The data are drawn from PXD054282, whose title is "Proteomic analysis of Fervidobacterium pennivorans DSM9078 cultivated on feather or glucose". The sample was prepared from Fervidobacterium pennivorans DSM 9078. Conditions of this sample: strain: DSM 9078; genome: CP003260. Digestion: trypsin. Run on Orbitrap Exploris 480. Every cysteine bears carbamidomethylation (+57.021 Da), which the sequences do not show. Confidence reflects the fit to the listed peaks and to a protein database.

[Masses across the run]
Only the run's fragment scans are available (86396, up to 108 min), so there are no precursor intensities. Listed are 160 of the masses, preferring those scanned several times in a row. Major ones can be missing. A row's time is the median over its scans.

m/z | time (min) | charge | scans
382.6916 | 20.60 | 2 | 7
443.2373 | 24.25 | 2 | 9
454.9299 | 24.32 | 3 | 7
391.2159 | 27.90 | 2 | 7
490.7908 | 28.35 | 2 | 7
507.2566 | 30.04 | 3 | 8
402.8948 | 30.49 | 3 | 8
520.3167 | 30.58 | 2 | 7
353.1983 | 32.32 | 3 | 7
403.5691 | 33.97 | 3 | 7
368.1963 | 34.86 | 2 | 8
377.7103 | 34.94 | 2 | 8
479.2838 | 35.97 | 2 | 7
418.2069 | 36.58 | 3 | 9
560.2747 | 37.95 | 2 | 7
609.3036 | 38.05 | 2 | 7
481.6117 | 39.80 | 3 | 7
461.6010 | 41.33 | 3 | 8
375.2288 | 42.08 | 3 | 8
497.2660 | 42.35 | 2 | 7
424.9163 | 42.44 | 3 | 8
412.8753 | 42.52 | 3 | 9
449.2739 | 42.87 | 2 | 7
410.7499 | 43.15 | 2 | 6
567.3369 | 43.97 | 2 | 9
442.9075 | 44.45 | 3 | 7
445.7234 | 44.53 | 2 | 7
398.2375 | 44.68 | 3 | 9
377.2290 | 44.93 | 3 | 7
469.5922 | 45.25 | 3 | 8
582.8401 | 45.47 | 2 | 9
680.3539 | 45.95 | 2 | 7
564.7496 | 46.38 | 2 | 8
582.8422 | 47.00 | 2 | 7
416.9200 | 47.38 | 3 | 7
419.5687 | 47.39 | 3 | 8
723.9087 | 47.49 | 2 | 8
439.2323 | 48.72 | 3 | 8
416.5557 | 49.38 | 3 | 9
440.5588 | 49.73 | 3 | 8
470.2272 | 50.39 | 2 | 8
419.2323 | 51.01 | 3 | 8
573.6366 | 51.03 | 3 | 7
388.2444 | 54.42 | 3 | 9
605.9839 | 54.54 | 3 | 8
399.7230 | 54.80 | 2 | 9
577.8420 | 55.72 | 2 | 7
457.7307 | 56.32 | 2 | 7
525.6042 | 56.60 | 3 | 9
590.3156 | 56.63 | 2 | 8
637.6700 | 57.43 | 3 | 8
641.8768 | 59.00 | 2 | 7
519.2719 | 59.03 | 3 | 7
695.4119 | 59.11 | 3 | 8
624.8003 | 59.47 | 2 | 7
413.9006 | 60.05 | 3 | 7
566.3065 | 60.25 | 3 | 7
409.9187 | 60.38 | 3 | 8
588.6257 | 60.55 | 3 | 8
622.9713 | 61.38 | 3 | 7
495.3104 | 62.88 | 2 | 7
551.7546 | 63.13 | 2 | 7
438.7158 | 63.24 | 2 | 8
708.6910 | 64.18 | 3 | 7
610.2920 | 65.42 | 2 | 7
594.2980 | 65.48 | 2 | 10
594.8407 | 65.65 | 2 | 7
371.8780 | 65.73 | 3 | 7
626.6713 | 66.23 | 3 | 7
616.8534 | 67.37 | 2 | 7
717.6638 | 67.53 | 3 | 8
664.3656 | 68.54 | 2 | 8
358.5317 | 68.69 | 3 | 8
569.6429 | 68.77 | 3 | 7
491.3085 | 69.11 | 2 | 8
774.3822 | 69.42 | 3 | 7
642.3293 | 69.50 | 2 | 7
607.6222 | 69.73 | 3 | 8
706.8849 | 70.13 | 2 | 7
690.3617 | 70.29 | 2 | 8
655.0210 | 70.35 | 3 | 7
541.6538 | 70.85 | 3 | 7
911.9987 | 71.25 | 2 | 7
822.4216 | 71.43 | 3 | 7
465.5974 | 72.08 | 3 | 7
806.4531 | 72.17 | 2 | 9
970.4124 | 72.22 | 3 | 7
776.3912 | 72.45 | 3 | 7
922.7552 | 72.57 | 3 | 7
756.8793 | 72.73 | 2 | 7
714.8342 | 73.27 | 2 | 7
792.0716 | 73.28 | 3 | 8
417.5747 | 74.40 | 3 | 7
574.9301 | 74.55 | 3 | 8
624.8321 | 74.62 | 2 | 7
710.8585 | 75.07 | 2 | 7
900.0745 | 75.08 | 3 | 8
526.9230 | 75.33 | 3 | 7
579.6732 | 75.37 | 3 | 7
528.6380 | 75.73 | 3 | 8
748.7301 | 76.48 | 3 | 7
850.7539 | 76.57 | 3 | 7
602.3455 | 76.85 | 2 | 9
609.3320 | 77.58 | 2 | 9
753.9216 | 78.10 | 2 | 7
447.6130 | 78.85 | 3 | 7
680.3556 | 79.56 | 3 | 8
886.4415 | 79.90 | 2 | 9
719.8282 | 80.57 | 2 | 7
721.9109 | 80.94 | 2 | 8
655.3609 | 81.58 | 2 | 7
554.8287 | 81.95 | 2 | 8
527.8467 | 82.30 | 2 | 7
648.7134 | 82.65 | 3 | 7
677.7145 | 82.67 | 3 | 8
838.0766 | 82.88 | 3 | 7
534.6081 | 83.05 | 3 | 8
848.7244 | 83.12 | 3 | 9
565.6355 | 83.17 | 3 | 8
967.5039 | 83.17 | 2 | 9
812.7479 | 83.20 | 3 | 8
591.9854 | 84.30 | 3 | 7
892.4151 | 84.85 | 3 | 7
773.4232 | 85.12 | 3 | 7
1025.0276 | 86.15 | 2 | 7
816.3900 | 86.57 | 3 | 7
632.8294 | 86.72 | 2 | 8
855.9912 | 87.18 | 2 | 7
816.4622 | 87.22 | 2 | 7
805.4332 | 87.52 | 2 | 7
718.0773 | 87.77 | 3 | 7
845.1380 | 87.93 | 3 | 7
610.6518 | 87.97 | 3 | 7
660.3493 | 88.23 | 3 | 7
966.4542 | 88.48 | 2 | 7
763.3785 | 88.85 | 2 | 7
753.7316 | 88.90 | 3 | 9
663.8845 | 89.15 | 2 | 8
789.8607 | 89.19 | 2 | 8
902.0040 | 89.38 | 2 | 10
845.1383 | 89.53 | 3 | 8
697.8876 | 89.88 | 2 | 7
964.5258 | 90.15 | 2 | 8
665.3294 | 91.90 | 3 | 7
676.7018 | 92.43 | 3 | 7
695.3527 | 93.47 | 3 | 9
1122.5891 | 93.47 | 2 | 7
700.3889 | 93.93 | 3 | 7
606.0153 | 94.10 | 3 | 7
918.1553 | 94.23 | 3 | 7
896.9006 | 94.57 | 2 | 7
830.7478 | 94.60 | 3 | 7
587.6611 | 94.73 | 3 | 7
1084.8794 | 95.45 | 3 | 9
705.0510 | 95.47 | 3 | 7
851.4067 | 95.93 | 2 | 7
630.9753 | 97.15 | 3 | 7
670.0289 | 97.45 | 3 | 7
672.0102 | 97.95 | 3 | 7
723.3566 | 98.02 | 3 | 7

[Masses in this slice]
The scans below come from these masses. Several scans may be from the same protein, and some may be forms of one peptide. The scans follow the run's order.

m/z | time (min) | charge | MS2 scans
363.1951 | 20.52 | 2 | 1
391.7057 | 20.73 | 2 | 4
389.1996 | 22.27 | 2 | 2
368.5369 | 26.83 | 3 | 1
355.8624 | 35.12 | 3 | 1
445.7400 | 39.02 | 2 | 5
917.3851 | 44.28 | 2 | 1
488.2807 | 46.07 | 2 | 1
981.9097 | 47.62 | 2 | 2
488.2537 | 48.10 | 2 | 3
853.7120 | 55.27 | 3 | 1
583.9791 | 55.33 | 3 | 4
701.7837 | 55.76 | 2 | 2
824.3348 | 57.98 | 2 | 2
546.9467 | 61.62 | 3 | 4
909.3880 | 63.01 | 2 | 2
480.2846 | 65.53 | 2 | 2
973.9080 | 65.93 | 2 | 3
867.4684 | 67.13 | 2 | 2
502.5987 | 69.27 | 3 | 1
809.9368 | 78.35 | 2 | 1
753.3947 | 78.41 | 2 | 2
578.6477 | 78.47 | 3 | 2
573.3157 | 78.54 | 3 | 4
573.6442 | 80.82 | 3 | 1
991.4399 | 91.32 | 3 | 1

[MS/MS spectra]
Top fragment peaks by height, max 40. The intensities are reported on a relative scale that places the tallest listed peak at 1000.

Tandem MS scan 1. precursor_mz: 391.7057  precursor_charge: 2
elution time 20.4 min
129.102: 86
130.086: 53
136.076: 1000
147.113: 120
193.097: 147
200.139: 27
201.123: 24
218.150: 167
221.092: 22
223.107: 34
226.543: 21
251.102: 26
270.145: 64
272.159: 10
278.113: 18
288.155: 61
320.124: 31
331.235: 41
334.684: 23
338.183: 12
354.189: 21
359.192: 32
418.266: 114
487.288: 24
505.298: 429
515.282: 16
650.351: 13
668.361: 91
Hits:
* GGYSSLAK (confidence 0.99)
Peak assignments: y1 147.113 | y2 218.150 | y3 331.235 | y4 418.266 | y5 505.298 | y6 668.361 | y6++ 334.684 | b3 278.113 | y1-H2O 129.102 | y1-NH3 130.086 | y2-H2O 200.139 | y2-NH3 201.123 | y5-H2O 487.288 | y6-H2O 650.351 | y7-H2O++ 354.189 | int GY-CO 193.097 | int GY 221.092 | int YS-CO 223.107 | int YS 251.102 | int SSL-H2O 270.145 | int SLA 272.159 | int SSL 288.155 | int SSLA 359.192 | Imm-Y 136.076

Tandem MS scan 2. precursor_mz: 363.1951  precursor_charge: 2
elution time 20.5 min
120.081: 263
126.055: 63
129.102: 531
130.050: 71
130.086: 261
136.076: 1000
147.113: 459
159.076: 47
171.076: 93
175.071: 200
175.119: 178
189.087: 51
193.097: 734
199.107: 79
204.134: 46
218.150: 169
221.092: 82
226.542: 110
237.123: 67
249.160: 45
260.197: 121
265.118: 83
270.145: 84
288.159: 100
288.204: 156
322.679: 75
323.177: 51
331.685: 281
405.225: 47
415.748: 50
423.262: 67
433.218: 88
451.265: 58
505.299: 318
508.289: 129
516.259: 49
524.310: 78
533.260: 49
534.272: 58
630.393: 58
Relative to scan 1, the neutral mass is about 57.02 Da lighter. Shared peaks include that scan's y1, y2 and y5. Moved by the same mass: scan 1's b3 to 221.092 (b2 here).
Hits:
* GYSSLAK (confidence 0.80)
* another sequence or form (confidence 0.20)
Peak assignments: y1 147.113 | y2 218.150 | y5 505.299 | b2 221.092 | y1-H2O 129.102 | y1-NH3 130.086 | a2 193.097 | int SS 175.071 | Imm-Y 136.076

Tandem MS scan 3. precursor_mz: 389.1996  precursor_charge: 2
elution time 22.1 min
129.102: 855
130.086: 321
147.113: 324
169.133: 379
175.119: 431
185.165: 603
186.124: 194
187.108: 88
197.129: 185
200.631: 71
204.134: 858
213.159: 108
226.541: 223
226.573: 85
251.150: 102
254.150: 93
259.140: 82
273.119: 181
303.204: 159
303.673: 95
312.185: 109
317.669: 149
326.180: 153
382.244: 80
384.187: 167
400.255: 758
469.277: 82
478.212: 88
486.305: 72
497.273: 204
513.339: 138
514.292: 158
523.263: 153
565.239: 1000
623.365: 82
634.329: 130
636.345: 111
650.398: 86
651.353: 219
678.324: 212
Hits:
* VLSGMDR (confidence 0.70)
* another sequence or form (confidence 0.30)
Peak assignments: y1 175.119 | y4 478.212 | y5 565.239 | y6 678.324 | b2 213.159 | y2-NH3 273.119 | a2 185.165

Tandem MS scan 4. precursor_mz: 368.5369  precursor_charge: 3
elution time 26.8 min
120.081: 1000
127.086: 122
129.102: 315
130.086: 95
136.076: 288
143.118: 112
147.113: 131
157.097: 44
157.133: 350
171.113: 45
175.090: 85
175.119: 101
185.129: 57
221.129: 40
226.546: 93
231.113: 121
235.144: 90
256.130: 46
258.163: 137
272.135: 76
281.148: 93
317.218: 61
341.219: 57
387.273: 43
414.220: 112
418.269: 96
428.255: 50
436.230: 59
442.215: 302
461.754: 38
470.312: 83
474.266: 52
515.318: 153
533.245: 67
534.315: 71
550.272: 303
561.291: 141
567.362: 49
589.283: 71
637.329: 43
Hits:
* GRGGGGFPTGLK (confidence 0.90)
Peak assignments: y1 147.113 | y3 317.218 | y4 418.269 | y5 515.318 | y5++ 258.163 | b6 442.215 | b7 589.283 | y1-H2O 129.102 | y1-NH3 130.086 | a6 414.220 | a7 561.291 | int PTG 256.130 | Imm-F 120.081

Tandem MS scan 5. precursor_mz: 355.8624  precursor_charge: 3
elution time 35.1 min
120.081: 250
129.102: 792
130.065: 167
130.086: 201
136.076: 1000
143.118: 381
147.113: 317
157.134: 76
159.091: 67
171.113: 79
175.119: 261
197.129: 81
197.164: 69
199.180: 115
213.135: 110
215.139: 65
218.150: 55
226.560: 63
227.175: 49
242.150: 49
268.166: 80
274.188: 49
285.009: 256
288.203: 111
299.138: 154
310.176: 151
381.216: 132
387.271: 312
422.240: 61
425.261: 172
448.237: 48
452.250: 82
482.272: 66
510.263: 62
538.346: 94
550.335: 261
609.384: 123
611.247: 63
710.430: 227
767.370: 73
Hits:
* GLKWEAAYK (confidence 0.99)
Peak assignments: y1 147.113 | y2 310.176 | y3 381.216 | y4 452.250 | y6 767.370 | y7++ 448.237 | b2 171.113 | y1-H2O 129.102 | y1-NH3 130.086 | a2 143.118 | Imm-Y 136.076 | Imm-W 159.091

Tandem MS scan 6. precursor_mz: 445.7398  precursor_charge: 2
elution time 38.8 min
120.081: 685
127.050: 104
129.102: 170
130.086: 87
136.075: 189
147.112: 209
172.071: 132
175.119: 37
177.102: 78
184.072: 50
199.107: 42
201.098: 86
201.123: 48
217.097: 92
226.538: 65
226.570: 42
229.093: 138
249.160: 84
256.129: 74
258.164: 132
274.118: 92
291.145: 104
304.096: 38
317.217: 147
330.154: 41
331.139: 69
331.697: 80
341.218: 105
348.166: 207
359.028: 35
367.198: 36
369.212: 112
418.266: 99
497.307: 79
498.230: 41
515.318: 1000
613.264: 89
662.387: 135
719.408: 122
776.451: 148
Against scan 4, this peptide measures about 213.12 Da lighter. Shared peaks include scan 4's y1, y3, y4, y5 and y5++. Moved by the same mass: that scan's b6 to 229.093 (b4 here).
Hits:
* GGGGFPTGLK (confidence 0.99)
Peak assignments: y1 147.112 | y3 317.217 | y4 418.266 | y5 515.318 | y5++ 258.164 | y6 662.387 | y6++ 331.697 | y7 719.408 | b3 172.071 | b4 229.093 | y1-H2O 129.102 | y1-NH3 130.086 | y5-H2O 497.307 | y5-H2O++ 249.160 | a4 201.098 | int PT 199.107 | int PTG 256.129 | int PTGL 369.212 | Imm-F 120.081

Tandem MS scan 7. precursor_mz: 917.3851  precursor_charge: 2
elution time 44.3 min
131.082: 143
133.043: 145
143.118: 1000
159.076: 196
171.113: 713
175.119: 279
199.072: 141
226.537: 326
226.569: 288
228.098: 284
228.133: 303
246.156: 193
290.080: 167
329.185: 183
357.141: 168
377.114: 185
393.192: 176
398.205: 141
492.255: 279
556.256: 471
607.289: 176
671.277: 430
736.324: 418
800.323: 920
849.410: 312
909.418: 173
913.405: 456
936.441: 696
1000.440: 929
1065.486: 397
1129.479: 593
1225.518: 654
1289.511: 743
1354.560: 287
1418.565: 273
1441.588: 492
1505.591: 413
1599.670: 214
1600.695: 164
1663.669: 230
Hits:
* AVGTSECESIEDYM[Oxidation]AR (confidence 0.99)
Peak assignments: y1 175.119 | y2 246.156 | y3 393.192 | y4 556.256 | y5 671.277 | y6 800.323 | y7 913.405 | y8 1000.440 | y9 1129.479 | y10 1289.511 | y11 1418.565 | y12 1505.591 | y14 1663.669 | b2 171.113 | b3 228.133 | b4 329.185 | b13 1441.588 | y4-CH4SO 492.255 | y6-CH4SO 736.324 | y7-CH4SO 849.410 | y8-CH4SO 936.441 | y9-CH4SO 1065.486 | y10-CH4SO 1225.518 | y11-CH4SO 1354.560 | b5-H2O 398.205 | a2 143.118 | int GT-CO 131.082 | int GT 159.076 | int EC 290.080 | int SEC 377.114 | Imm-C(cam) 133.043

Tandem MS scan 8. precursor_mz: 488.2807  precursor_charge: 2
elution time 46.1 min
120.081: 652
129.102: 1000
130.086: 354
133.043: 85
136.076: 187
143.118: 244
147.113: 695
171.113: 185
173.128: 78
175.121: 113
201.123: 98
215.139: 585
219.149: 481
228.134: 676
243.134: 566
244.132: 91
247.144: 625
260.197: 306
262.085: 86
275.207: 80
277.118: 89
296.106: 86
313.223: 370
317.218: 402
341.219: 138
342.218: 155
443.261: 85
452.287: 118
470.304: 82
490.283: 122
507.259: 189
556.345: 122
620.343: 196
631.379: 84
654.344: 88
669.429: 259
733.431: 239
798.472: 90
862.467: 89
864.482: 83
Hits:
* LEIINM[Oxidation]VK (confidence 0.99)
Peak assignments: y1 147.113 | y4 507.259 | y5 620.343 | y6 733.431 | y7 862.467 | b2 243.134 | y1-H2O 129.102 | y1-NH3 130.086 | y4-CH4SO 443.261 | y5-CH4SO 556.345 | y6-CH4SO 669.429 | y7-CH4SO 798.472 | a2 215.139 | int IIN 341.219

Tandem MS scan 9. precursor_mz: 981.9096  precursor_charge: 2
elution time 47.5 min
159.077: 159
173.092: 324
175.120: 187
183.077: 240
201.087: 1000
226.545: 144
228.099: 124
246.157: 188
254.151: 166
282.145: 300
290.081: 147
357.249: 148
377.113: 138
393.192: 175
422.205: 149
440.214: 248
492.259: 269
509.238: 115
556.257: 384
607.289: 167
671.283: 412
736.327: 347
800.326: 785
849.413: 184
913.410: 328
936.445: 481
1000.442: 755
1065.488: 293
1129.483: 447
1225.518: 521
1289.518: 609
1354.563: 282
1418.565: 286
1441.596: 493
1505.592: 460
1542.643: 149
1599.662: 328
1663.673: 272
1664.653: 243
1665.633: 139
Against scan 7, this peptide measures about 129.05 Da heavier. Shared peaks include scan 7's y6, y7, y8, y9, y10, y11, y12 and y14.
Hits:
* EAVGTSECESIEDYM[Oxidation]AR (confidence 0.99)
Peak assignments: y1 175.120 | y2 246.157 | y3 393.192 | y4 556.257 | y5 671.283 | y6 800.326 | y7 913.410 | y8 1000.442 | y9 1129.483 | y10 1289.518 | y11 1418.565 | y12 1505.592 | y14 1663.673 | b2 201.087 | y4-CH4SO 492.259 | y5-CH4SO 607.289 | y6-CH4SO 736.327 | y7-CH4SO 849.413 | y8-CH4SO 936.445 | y9-CH4SO 1065.488 | y10-CH4SO 1225.518 | y11-CH4SO 1354.563 | y12-CH4SO 1441.596 | y13-CH4SO 1542.643 | y14-CH4SO 1599.662 | b2-H2O 183.077 | b3-H2O 282.145 | b5-H2O 440.214 | a2 173.092 | int GT 159.077 | int EC 290.081 | int SEC 377.113

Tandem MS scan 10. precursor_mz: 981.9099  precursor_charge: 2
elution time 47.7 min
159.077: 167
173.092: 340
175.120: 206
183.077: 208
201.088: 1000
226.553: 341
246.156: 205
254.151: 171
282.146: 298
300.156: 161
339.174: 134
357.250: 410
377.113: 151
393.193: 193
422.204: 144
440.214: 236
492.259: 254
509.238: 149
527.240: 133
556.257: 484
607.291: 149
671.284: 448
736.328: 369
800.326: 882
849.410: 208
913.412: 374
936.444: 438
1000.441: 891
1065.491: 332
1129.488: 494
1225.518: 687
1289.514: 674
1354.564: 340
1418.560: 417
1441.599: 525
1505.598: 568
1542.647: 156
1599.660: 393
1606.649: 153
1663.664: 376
The same precursor as scan 9 and at about the same time. Recurring here: scan 9's y6, y7, y8, y9, y10, y11, y12 and y14.
Hits:
* EAVGTSECESIEDYM[Oxidation]AR (confidence 0.99)
Peak assignments: y1 175.120 | y2 246.156 | y3 393.193 | y4 556.257 | y5 671.284 | y6 800.326 | y7 913.412 | y8 1000.441 | y9 1129.488 | y10 1289.514 | y11 1418.560 | y12 1505.598 | y13 1606.649 | y14 1663.664 | b2 201.088 | b3 300.156 | y4-CH4SO 492.259 | y6-CH4SO 736.328 | y7-CH4SO 849.410 | y8-CH4SO 936.444 | y9-CH4SO 1065.491 | y10-CH4SO 1225.518 | y11-CH4SO 1354.564 | y12-CH4SO 1441.599 | y13-CH4SO 1542.647 | y14-CH4SO 1599.660 | b2-H2O 183.077 | b3-H2O 282.146 | b5-H2O 440.214 | a2 173.092 | int GT 159.077 | int SEC 377.113

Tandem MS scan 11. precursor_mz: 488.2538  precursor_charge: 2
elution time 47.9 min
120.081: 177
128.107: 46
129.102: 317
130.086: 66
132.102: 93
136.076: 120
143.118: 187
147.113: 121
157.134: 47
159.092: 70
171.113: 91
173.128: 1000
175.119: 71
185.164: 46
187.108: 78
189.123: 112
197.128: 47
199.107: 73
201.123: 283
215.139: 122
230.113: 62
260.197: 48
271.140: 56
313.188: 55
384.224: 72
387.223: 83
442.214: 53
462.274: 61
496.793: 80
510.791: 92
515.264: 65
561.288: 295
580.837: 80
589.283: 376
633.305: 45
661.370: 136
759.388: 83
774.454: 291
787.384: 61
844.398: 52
Relative to scan 4, the neutral mass is about 128.10 Da lighter. Recurring here: scan 4's b6 and b7. Shifted by that mass: scan 4's y3 to 189.123 (y2 here), y5 to 387.223 (y4 here).
Hits:
* GRGGGGFPTGL (confidence 0.75)
* another sequence or form (confidence 0.25)
Peak assignments: y1 132.102 | y2 189.123 | y4 387.223 | b6 442.214 | b7 589.283 | b9 787.384 | b10 844.398 | y2-H2O 171.113 | a7 561.288 | a9 759.388 | Imm-F 120.081

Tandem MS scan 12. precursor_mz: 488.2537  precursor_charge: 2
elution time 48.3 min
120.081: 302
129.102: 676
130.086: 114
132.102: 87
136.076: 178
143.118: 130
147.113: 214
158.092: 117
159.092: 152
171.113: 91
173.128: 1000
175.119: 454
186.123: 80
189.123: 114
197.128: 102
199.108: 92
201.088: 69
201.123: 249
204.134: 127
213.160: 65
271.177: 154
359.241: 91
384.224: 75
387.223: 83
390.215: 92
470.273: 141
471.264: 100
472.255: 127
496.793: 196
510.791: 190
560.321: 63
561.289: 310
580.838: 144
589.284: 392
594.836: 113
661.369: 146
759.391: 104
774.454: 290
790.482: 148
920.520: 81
Relative to scan 4, this peptide measures about 128.10 Da lighter. Shared peaks include scan 4's b7. Moved by the same mass: that scan's y3 to 189.123 (y2 here), y5 to 387.223 (y4 here).
Hits:
* GRGGGGFPTGL (confidence 0.75)
* another sequence or form (confidence 0.25)
Peak assignments: y1 132.102 | y2 189.123 | y4 387.223 | b7 589.284 | y2-H2O 171.113 | a7 561.289 | Imm-F 120.081

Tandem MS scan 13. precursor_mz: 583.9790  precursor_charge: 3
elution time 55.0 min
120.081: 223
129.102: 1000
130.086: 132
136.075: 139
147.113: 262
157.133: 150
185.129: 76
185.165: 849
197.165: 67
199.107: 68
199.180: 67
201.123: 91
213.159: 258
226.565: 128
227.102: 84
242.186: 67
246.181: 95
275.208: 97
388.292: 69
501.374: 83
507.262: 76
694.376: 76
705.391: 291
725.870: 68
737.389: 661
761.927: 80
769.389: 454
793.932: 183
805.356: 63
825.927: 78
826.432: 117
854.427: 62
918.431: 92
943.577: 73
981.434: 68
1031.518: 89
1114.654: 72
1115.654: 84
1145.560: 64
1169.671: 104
Hits:
* VLSGM[Oxidation]DRLEIINM[Oxidation]VK (confidence 0.90)
Peak assignments: y1 147.113 | y2 246.181 | y4 507.262 | y12++ 725.870 | y13++ 769.389 | y14++ 825.927 | b2 213.159 | y1-H2O 129.102 | y1-NH3 130.086 | y13-CH4SO++ 737.389 | y14-CH4SO++ 793.932 | a2 185.165 | y14++ iso1 826.432

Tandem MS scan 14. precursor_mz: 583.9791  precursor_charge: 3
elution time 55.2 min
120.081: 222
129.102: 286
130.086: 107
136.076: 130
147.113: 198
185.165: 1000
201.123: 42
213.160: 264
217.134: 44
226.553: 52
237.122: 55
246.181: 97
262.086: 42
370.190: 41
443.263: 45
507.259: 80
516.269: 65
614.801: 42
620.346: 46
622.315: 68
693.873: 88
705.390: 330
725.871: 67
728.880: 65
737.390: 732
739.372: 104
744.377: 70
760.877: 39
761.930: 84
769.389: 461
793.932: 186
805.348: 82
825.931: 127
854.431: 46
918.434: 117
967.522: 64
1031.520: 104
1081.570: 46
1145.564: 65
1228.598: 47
The same precursor as scan 13 and at about the same time. Shared peaks include that scan's b2, y1, y2, y4, y12++, y13++ and y14++.
Hits:
* VLSGM[Oxidation]DRLEIINM[Oxidation]VK (confidence 0.99)
Peak assignments: y1 147.113 | y2 246.181 | y4 507.259 | y5 620.346 | y12++ 725.871 | y13++ 769.389 | y14++ 825.931 | b2 213.160 | y1-H2O 129.102 | y1-NH3 130.086 | y4-CH4SO 443.263 | y12-CH4SO++ 693.873 | y13-CH4SO++ 737.390 | y13-NH3++ 760.877 | y14-CH4SO++ 793.932 | a2 185.165 | int LS 201.123 | int NM[Oxidation] 262.086

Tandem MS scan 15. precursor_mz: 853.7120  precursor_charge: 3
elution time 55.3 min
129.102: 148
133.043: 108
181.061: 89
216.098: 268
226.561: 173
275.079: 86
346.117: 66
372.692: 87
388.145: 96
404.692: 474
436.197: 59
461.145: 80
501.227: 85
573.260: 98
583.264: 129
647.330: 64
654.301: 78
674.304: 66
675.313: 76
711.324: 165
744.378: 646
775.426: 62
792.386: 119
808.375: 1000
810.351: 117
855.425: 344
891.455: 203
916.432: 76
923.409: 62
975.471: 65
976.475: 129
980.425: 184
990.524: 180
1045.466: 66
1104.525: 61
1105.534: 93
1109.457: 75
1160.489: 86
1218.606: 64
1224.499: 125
Hits:
* SQGDIKYVVCNADEGDPGAFM[Oxidation]NR (confidence 0.99)
Peak assignments: y3 436.197 | y4 583.264 | y5 654.301 | y6 711.324 | y7 808.375 | y7++ 404.692 | y8 923.409 | y9 980.425 | y10 1109.457 | y11 1224.499 | b2 216.098 | b4 388.145 | b5 501.227 | b7 792.386 | b8 891.455 | b9 990.524 | y7-CH4SO 744.378 | y7-CH4SO++ 372.692 | y9-CH4SO 916.432 | y10-CH4SO 1045.466 | y11-CH4SO 1160.489 | b15-NH3++ 810.351 | int CN 275.079 | int CNA 346.117 | int CNAD 461.145 | Imm-C(cam) 133.043

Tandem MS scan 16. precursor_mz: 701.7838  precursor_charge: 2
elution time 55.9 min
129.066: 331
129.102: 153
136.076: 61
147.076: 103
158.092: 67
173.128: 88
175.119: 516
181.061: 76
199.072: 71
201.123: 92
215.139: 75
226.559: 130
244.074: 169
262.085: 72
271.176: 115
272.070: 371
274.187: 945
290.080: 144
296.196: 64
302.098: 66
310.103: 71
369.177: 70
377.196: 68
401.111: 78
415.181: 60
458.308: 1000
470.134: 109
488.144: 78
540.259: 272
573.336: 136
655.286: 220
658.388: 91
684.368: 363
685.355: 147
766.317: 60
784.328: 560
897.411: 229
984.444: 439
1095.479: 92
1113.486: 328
Hits:
* ECESIEDYMAR (confidence 0.99)
Peak assignments: y1 175.119 | y3 377.196 | y4 540.259 | y5 655.286 | y6 784.328 | y7 897.411 | y8 984.444 | y9 1113.486 | b2 290.080 | y1-NH3 158.092 | y6-H2O 766.317 | y9-H2O 1095.479 | b2-H2O 272.070 | b3-H2O 401.111 | b4-H2O 488.144 | a2 262.085 | int SI-CO 173.128 | int SI 201.123 | Imm-Y 136.076

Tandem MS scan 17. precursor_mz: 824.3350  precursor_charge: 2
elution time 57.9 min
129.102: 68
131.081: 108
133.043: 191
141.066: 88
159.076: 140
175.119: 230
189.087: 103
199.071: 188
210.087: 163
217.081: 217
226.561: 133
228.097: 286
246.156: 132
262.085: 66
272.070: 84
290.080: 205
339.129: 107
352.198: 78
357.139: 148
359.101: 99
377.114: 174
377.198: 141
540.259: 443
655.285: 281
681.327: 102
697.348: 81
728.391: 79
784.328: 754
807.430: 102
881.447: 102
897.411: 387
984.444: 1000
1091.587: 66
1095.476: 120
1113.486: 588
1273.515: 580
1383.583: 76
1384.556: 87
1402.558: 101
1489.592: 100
Relative to scan 16, the neutral mass is about 245.10 Da heavier. Recurring here: that scan's y1, y3, y4, y5, y6, y7, y8 and y9.
Hits:
* GTSECESIEDYMAR (confidence 0.99)
Peak assignments: y1 175.119 | y2 246.156 | y3 377.198 | y4 540.259 | y5 655.285 | y6 784.328 | y7 897.411 | y8 984.444 | y9 1113.486 | y10 1273.515 | y11 1402.558 | y12 1489.592 | b2 159.076 | y9-H2O 1095.476 | y11-H2O 1384.556 | b2-H2O 141.066 | b3-H2O 228.097 | b4-H2O 357.139 | a2 131.081 | int TS 189.087 | int SE-H2O 199.071 | int SE 217.081 | int EC-CO 262.085 | int EC-H2O 272.070 | int EC 290.080 | int SEC-H2O 359.101 | int SEC 377.114 | Imm-C(cam) 133.043

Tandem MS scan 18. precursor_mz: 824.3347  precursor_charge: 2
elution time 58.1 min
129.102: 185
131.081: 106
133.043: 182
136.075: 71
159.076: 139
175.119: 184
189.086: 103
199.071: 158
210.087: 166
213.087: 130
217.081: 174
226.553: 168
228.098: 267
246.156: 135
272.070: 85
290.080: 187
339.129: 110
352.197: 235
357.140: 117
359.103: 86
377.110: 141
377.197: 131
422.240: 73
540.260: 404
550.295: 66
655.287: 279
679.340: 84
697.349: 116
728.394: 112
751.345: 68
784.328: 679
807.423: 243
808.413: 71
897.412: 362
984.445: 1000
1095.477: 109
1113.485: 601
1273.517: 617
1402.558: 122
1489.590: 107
The same precursor as scan 17 and at about the same time. Shared peaks include that scan's y5, y6, y7, y8, y9, y10, y11 and y12.
Hits:
* GTSECESIEDYMAR (confidence 0.99)
Peak assignments: y1 175.119 | y2 246.156 | y3 377.197 | y4 540.260 | y5 655.287 | y6 784.328 | y7 897.412 | y8 984.445 | y9 1113.485 | y10 1273.517 | y11 1402.558 | y12 1489.590 | b2 159.076 | y9-H2O 1095.477 | b3-H2O 228.098 | b4-H2O 357.140 | a2 131.081 | int TS 189.086 | int SE-H2O 199.071 | int SE 217.081 | int EC-H2O 272.070 | int EC 290.080 | int SEC-H2O 359.103 | int SEC 377.110 | Imm-C(cam) 133.043 | Imm-Y 136.075

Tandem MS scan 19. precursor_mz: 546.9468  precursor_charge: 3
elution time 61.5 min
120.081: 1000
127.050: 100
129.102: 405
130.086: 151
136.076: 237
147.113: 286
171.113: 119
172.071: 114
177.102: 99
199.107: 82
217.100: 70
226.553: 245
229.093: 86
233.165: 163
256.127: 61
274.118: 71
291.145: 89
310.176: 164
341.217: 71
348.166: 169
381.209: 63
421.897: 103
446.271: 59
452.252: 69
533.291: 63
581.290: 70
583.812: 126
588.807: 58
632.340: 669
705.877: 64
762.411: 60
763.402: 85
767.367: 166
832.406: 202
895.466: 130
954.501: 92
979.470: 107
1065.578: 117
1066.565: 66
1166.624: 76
Compared with scan 5, this peptide measures about 573.25 Da heavier. The peaks in common include scan 5's y1, y2, y3, y4 and y6.
Hits:
* GGGGFPTGLKWEAAYK (confidence 0.99)
Peak assignments: y1 147.113 | y2 310.176 | y3 381.209 | y4 452.252 | y5 581.290 | y5++ 291.145 | y6 767.367 | y7 895.466 | y9 1065.578 | y9++ 533.291 | y10 1166.624 | y10++ 583.812 | y11++ 632.340 | y12++ 705.877 | b3 172.071 | b4 229.093 | y1-H2O 129.102 | y1-NH3 130.086 | int GL 171.113 | int PT 199.107 | int PTG 256.127 | Imm-F 120.081 | Imm-Y 136.076

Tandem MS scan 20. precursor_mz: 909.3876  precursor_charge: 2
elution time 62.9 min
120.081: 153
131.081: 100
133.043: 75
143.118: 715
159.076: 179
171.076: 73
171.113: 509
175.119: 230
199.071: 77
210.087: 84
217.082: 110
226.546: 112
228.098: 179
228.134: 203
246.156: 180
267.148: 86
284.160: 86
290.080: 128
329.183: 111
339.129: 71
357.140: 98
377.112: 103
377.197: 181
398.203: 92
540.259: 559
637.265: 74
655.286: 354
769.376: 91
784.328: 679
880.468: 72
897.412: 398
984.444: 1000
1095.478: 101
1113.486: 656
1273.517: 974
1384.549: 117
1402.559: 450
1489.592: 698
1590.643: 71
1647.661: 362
Relative to scan 7, this peptide measures about 15.99 Da lighter. The peaks in common include scan 7's b2, b3, b4, y1 and y2. Shifted by that mass: scan 7's y3 to 377.197, y4 to 540.259, y5 to 655.286, y6 to 784.328, y7 to 897.412.
Hits:
* AVGTSECESIEDYMAR (confidence 0.99)
Peak assignments: y1 175.119 | y2 246.156 | y3 377.197 | y4 540.259 | y5 655.286 | y6 784.328 | y7 897.412 | y8 984.444 | y9 1113.486 | y10 1273.517 | y10++ 637.265 | y11 1402.559 | y12 1489.592 | y13 1590.643 | y14 1647.661 | b2 171.113 | b3 228.134 | b4 329.183 | y9-H2O 1095.478 | y11-H2O 1384.549 | b5-H2O 398.203 | a2 143.118 | int GT-CO 131.081 | int GT 159.076 | int SE-H2O 199.071 | int SE 217.082 | int EC 290.080 | int SEC 377.112 | Imm-C(cam) 133.043

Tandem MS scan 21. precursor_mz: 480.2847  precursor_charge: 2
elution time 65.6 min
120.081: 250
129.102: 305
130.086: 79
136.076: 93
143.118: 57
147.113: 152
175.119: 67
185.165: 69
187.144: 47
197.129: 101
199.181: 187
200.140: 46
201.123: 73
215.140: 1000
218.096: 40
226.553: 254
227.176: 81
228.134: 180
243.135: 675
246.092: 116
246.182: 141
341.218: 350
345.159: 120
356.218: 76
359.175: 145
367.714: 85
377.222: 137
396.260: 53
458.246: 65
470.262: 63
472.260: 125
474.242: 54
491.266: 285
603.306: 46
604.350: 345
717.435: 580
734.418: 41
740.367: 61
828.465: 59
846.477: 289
Against scan 8, this peptide measures about 15.99 Da lighter. Recurring here: that scan's b2 and y1. Shifted by that mass: scan 8's y4 to 491.266, y5 to 604.350, y6 to 717.435, y7 to 846.477.
Hits:
* LEIINMVK (confidence 0.99)
Peak assignments: y1 147.113 | y2 246.182 | y3 377.222 | y4 491.266 | y5 604.350 | y6 717.435 | y7 846.477 | b2 243.135 | b3 356.218 | y1-H2O 129.102 | y1-NH3 130.086 | y4-NH3 474.242 | y7-H2O 828.465 | a2 215.140 | int II-CO 199.181 | int IN-CO 200.140 | int NM-CO 218.096 | int II 227.176 | int IN 228.134 | int NM 246.092 | int IIN 341.218 | int NMV 345.159 | int INM 359.175 | int INMV 458.246 | int EIIN 470.262 | int IINM 472.260

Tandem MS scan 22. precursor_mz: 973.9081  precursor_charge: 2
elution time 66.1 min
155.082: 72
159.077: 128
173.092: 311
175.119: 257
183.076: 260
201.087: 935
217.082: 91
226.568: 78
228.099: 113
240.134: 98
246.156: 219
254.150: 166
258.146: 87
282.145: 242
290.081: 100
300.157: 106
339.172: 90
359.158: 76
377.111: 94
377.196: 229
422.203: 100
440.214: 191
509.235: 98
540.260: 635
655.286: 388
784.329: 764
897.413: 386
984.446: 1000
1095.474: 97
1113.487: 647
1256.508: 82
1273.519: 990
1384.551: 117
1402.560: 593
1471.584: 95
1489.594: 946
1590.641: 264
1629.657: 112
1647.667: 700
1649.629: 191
Compared with scan 9, the neutral mass is about 16.00 Da lighter. The peaks in common include scan 9's b2, y1 and y2. Moved by the same mass: that scan's y3 to 377.196, y4 to 540.260, y5 to 655.286, y6 to 784.329, y7 to 897.413.
Hits:
* EAVGTSECESIEDYMAR (confidence 0.99)
Peak assignments: y1 175.119 | y2 246.156 | y3 377.196 | y4 540.260 | y5 655.286 | y6 784.329 | y7 897.413 | y8 984.446 | y9 1113.487 | y10 1273.519 | y11 1402.560 | y12 1489.594 | y13 1590.641 | y14 1647.667 | b2 201.087 | b3 300.157 | y9-H2O 1095.474 | y11-H2O 1384.551 | y12-H2O 1471.584 | y14-H2O 1629.657 | b2-H2O 183.076 | b3-H2O 282.145 | b5-H2O 440.214 | a2 173.092 | int GT 159.077 | int SE 217.082 | int VGT-H2O 240.134 | int VGT 258.146 | int EC 290.081 | int SEC 377.111

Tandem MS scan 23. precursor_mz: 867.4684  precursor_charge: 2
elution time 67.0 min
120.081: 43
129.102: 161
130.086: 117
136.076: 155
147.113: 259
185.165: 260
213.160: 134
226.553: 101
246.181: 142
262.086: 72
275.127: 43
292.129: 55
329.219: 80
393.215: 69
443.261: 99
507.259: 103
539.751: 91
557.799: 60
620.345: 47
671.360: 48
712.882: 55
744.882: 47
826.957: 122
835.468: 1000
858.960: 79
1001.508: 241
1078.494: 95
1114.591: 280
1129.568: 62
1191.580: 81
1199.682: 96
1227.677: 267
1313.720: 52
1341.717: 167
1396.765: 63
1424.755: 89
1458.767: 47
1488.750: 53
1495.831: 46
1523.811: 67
Relative to scan 13, this peptide measures about 15.99 Da lighter. Recurring here: scan 13's b2, y1, y2 and y4.
Hits:
* VLSGMDRLEIINM[Oxidation]VK (confidence 0.99)
Peak assignments: y1 147.113 | y2 246.181 | y3 393.215 | y4 507.259 | y5 620.345 | b2 213.160 | b9 1001.508 | b10 1114.591 | b10++ 557.799 | b11 1227.677 | b12 1341.717 | b12++ 671.360 | b13 1488.750 | b13++ 744.882 | y1-H2O 129.102 | y1-NH3 130.086 | y3-CH4SO 329.219 | y4-CH4SO 443.261 | b13-CH4SO 1424.755 | a2 185.165 | a11 1199.682 | a12 1313.720 | precursor-CH4SO++ 835.468 | precursor-NH3++ 858.960 | int NM[Oxidation] 262.086

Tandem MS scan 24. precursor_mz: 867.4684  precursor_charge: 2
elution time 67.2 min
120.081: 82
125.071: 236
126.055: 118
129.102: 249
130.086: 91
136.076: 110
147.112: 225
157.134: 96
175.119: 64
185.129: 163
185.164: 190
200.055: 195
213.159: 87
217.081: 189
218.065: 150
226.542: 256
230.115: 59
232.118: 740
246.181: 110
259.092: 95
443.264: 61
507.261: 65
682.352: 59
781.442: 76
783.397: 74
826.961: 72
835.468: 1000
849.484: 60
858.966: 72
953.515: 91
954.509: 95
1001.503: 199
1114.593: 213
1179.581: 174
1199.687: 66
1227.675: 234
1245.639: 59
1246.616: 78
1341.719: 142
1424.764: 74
The same precursor as scan 23 and at about the same time. Recurring here: that scan's b2, b9, b10, b11, b12, y1, y2 and y4.
Hits:
* VLSGMDRLEIINM[Oxidation]VK (confidence 0.99)
Peak assignments: y1 147.112 | y2 246.181 | y4 507.261 | b2 213.159 | b9 1001.503 | b10 1114.593 | b11 1227.675 | b12 1341.719 | y1-H2O 129.102 | y1-NH3 130.086 | y4-CH4SO 443.264 | b13-CH4SO 1424.764 | a2 185.164 | a11 1199.687 | precursor-CH4SO++ 835.468

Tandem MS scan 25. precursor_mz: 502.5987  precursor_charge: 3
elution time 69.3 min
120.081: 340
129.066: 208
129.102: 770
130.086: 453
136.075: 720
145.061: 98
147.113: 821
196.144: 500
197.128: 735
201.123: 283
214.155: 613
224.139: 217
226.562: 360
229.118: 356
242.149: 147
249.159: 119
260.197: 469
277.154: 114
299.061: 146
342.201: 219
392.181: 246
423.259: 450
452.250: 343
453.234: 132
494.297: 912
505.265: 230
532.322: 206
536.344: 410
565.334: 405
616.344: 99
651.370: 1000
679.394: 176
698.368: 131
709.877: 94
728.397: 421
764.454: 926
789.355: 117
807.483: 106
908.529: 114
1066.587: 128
Hits:
* SGMDRLEIINMVK (confidence 0.70)
* another sequence or form (confidence 0.30)
Peak assignments: y1 147.113 | y12++ 709.877 | b2 145.061 | b7 789.355 | y1-H2O 129.102 | y1-NH3 130.086

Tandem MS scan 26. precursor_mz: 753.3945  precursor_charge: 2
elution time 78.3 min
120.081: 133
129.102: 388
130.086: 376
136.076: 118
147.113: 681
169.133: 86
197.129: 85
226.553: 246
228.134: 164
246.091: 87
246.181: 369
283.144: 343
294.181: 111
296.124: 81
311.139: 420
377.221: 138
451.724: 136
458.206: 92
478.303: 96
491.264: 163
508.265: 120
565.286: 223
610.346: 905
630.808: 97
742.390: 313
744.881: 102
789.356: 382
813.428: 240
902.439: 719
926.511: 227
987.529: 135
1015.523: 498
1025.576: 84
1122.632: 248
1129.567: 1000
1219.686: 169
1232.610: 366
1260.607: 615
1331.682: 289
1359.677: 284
Compared with scan 21, this peptide measures about 546.22 Da heavier. Recurring here: scan 21's y1, y2, y3 and y4. Shifted by that mass: scan 21's b2 to 789.356 (b7 here), b3 to 902.439 (b8 here).
Hits:
* SGMDRLEIINMVK (confidence 0.99)
Peak assignments: y1 147.113 | y2 246.181 | y3 377.221 | y4 491.264 | b7 789.356 | b8 902.439 | b8++ 451.724 | b9 1015.523 | b9++ 508.265 | b10 1129.567 | b10++ 565.286 | b11 1260.607 | b11++ 630.808 | b12 1359.677 | y1-H2O 129.102 | y1-NH3 130.086 | a9 987.529 | a11 1232.610 | a12 1331.682 | precursor-NH3++ 744.881 | int IN 228.134 | int NM 246.091

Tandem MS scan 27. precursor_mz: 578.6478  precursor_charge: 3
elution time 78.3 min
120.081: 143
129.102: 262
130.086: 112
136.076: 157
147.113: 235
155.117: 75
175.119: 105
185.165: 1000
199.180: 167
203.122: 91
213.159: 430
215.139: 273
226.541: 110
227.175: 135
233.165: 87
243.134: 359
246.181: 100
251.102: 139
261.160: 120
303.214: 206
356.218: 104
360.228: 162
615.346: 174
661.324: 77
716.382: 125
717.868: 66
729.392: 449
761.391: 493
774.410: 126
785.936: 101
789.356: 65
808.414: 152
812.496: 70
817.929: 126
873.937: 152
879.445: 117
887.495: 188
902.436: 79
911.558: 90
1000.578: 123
Hits:
* VLSGM[Oxidation]DRLEIINMVK (confidence 0.45)
* VLSGMDRLEIINM[Oxidation]VK (confidence 0.45)
Peak assignments (best match): y1 147.113 | y2 246.181 | y12++ 717.868 | y13++ 761.391 | y14++ 817.929 | b2 213.159 | y1-H2O 129.102 | y1-NH3 130.086 | y13-CH4SO++ 729.392 | y14-CH4SO++ 785.936 | a2 185.165 | int LEI 356.218

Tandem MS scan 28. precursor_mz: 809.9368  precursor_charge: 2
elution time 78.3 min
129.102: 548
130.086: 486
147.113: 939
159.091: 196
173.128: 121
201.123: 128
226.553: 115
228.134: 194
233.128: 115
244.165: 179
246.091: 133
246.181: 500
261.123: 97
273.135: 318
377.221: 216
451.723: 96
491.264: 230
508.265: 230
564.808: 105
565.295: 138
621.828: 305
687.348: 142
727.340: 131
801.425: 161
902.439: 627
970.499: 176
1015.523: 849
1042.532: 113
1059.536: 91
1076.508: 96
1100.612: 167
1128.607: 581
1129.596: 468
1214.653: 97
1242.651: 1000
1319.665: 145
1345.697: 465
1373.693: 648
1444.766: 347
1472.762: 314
Compared with scan 26, this peptide measures about 113.08 Da heavier. Shared peaks include that scan's y1, y2, y3 and y4. Shifted by that mass, divided by the ion's charge: that scan's b7 to 902.439 (b8 here), b8 to 1015.523 (b9 here), b8++ to 508.265 (b9++ here), b9 to 1128.607 (b10 here), b9++ to 564.808 (b10++ here).
Hits:
* LSGMDRLEIINMVK (confidence 0.99)
Peak assignments: y1 147.113 | y2 246.181 | y3 377.221 | y4 491.264 | b2 201.123 | b8 902.439 | b8++ 451.723 | b9 1015.523 | b9++ 508.265 | b10 1128.607 | b10++ 564.808 | b11 1242.651 | b11++ 621.828 | b12 1373.693 | b12++ 687.348 | b13 1472.762 | y1-H2O 129.102 | y1-NH3 130.086 | a2 173.128 | a10 1100.612 | a11 1214.653 | a12 1345.697 | a13 1444.766 | precursor-NH3++ 801.425 | int IN 228.134 | int NM 246.091

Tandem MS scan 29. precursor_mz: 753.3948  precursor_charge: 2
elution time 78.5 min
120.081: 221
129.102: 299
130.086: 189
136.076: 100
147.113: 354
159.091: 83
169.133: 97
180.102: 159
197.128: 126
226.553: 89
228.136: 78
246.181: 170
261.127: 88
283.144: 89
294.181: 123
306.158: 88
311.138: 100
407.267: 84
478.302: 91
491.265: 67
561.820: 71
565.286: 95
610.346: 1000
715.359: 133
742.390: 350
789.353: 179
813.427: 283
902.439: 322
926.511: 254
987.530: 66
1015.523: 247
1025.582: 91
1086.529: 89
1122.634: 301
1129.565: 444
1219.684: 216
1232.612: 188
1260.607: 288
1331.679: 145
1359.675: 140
The same precursor as scan 26 and at about the same time. Shared peaks include scan 26's b9, b10, b10++, b11, b12, y1, y2 and y4.
Hits:
* SGMDRLEIINMVK (confidence 0.99)
Peak assignments: y1 147.113 | y2 246.181 | y4 491.265 | b7 789.353 | b8 902.439 | b9 1015.523 | b10 1129.565 | b10++ 565.286 | b11 1260.607 | b12 1359.675 | y1-H2O 129.102 | y1-NH3 130.086 | a9 987.530 | a11 1232.612 | a12 1331.679

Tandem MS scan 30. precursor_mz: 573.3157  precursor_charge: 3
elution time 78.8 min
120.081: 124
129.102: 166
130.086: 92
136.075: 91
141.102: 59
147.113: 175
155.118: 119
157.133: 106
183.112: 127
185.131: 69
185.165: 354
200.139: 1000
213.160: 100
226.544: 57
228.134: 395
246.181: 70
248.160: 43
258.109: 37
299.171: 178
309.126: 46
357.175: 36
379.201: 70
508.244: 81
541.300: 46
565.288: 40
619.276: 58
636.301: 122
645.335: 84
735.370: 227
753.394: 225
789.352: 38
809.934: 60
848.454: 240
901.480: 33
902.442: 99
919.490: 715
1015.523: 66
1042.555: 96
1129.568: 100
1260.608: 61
Compared with scan 23, the neutral mass is about 16.00 Da lighter. Recurring here: scan 23's b2, y1 and y2.
Hits:
* VLSGMDRLEIINMVK (confidence 0.90)
Peak assignments: y1 147.113 | y2 246.181 | y13++ 753.394 | y14++ 809.934 | b2 213.160 | y1-H2O 129.102 | y1-NH3 130.086 | a2 185.165

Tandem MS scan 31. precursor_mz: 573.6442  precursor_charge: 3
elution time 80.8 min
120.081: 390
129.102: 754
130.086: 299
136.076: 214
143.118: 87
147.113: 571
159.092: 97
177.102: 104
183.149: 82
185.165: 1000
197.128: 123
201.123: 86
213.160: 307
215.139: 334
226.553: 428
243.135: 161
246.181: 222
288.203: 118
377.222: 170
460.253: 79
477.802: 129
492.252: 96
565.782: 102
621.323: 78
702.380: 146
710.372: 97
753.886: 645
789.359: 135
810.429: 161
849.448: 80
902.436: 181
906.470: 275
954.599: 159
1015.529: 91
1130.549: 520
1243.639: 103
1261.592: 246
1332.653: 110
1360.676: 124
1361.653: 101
Compared with scan 30, the neutral mass is about 0.99 Da heavier. Recurring here: that scan's b2, y1 and y2. Shifted by that mass, divided by the ion's charge: that scan's y13++ to 753.886, y14++ to 810.429.
Hits:
* VLSGMDRLEIIN[Deamidated]MVK (confidence 0.98)
Peak assignments: y1 147.113 | y2 246.181 | y3 377.222 | y4 492.252 | y12++ 710.372 | y13++ 753.886 | y14++ 810.429 | b2 213.160 | y1-H2O 129.102 | y1-NH3 130.086 | a2 185.165

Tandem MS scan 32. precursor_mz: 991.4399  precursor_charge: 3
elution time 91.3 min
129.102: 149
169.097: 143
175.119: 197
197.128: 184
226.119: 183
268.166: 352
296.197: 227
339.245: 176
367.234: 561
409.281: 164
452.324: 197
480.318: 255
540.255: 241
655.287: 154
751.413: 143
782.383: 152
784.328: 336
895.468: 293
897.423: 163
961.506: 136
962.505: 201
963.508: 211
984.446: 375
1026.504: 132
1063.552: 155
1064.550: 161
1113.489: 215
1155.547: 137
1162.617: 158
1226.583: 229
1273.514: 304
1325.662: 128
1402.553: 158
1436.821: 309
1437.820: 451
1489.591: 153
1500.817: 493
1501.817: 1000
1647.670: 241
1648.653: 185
Compared with scan 22, this peptide measures about 1025.50 Da heavier. The peaks in common include that scan's y6, y7, y8, y9, y10, y11, y12 and y14. Shifted by that mass: scan 22's b2 to 1226.583 (b10 here), b3 to 1325.662 (b11 here).
Hits:
* KNQTFYIMEAVGTSECESIEDYMAR (confidence 0.99)
Peak assignments: y1 175.119 | y4 540.255 | y5 655.287 | y6 784.328 | y7 897.423 | y8 984.446 | y9 1113.489 | y10 1273.514 | y11 1402.553 | y12 1489.591 | y14 1647.670 | b6 782.383 | b7 895.468 | b8 1026.504 | b9 1155.547 | b10 1226.583 | b11 1325.662 | b2-NH3 226.119

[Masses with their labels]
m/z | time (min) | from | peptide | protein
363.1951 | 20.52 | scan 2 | GYSSLAK (uncertain) | NADH:ubiquinone oxidoreductase, NADH-binding (51 kD) subunit (H9UBT2), if the peptide is right
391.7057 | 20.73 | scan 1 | GGYSSLAK | NADH:ubiquinone oxidoreductase, NADH-binding (51 kD) subunit (H9UBT2)
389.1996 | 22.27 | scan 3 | VLSGMDR (uncertain) | NADH:ubiquinone oxidoreductase, NADH-binding (51 kD) subunit (H9UBT2), if the peptide is right
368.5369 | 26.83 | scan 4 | GRGGGGFPTGLK | NADH:ubiquinone oxidoreductase, NADH-binding (51 kD) subunit (H9UBT2)
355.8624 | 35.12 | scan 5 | GLKWEAAYK | NADH:ubiquinone oxidoreductase, NADH-binding (51 kD) subunit (H9UBT2)
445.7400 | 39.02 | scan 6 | GGGGFPTGLK | NADH:ubiquinone oxidoreductase, NADH-binding (51 kD) subunit (H9UBT2)
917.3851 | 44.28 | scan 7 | AVGTSECESIEDYM[Oxidation]AR | NADH:ubiquinone oxidoreductase, NADH-binding (51 kD) subunit (H9UBT2)
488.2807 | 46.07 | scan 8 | LEIINM[Oxidation]VK | NADH:ubiquinone oxidoreductase, NADH-binding (51 kD) subunit (H9UBT2)
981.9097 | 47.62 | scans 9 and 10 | EAVGTSECESIEDYM[Oxidation]AR | NADH:ubiquinone oxidoreductase, NADH-binding (51 kD) subunit (H9UBT2)
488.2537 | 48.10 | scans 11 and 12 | GRGGGGFPTGL (uncertain) | NADH:ubiquinone oxidoreductase, NADH-binding (51 kD) subunit (H9UBT2), if the peptide is right
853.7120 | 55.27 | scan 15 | SQGDIKYVVCNADEGDPGAFM[Oxidation]NR | NADH:ubiquinone oxidoreductase, NADH-binding (51 kD) subunit (H9UBT2)
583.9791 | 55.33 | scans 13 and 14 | VLSGM[Oxidation]DRLEIINM[Oxidation]VK | NADH:ubiquinone oxidoreductase, NADH-binding (51 kD) subunit (H9UBT2)
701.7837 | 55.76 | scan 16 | ECESIEDYMAR | NADH:ubiquinone oxidoreductase, NADH-binding (51 kD) subunit (H9UBT2)
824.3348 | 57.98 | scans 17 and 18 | GTSECESIEDYMAR | NADH:ubiquinone oxidoreductase, NADH-binding (51 kD) subunit (H9UBT2)
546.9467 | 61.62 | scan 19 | GGGGFPTGLKWEAAYK | NADH:ubiquinone oxidoreductase, NADH-binding (51 kD) subunit (H9UBT2)
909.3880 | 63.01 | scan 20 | AVGTSECESIEDYMAR | NADH:ubiquinone oxidoreductase, NADH-binding (51 kD) subunit (H9UBT2)
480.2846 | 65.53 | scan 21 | LEIINMVK | NADH:ubiquinone oxidoreductase, NADH-binding (51 kD) subunit (H9UBT2)
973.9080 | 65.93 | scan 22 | EAVGTSECESIEDYMAR | NADH:ubiquinone oxidoreductase, NADH-binding (51 kD) subunit (H9UBT2)
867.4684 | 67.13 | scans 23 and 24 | VLSGMDRLEIINM[Oxidation]VK | NADH:ubiquinone oxidoreductase, NADH-binding (51 kD) subunit (H9UBT2)
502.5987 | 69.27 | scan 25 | SGMDRLEIINMVK (uncertain) | NADH:ubiquinone oxidoreductase, NADH-binding (51 kD) subunit (H9UBT2), if the peptide is right
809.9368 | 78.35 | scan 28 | LSGMDRLEIINMVK | NADH:ubiquinone oxidoreductase, NADH-binding (51 kD) subunit (H9UBT2)
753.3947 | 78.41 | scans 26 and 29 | SGMDRLEIINMVK | NADH:ubiquinone oxidoreductase, NADH-binding (51 kD) subunit (H9UBT2)
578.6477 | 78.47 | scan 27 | VLSGM[Oxidation]DRLEIINMVK (site uncertain) | NADH:ubiquinone oxidoreductase, NADH-binding (51 kD) subunit (H9UBT2)
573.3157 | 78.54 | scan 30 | VLSGMDRLEIINMVK | NADH:ubiquinone oxidoreductase, NADH-binding (51 kD) subunit (H9UBT2)
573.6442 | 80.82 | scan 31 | VLSGMDRLEIIN[Deamidated]MVK | NADH:ubiquinone oxidoreductase, NADH-binding (51 kD) subunit (H9UBT2)
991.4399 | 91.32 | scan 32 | KNQTFYIMEAVGTSECESIEDYMAR | NADH:ubiquinone oxidoreductase, NADH-binding (51 kD) subunit (H9UBT2)

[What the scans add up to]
- Scans 1, 4, 5, 6, 7, 8, 9, 10, 13, 14, 15, 16, 17, 18, 19, 20, 21, 22, 23, 24, 26, 27, 28, 29, 30, 31 and 32: 15 peptides of NADH:ubiquinone oxidoreductase, NADH-binding (51 kD) subunit (Ferpe_0861, H9UBT2). These scans cover residues 150-197 and 203-243 of its 634 residues. Scans 2, 3, 11, 12 and 25 may belong here too.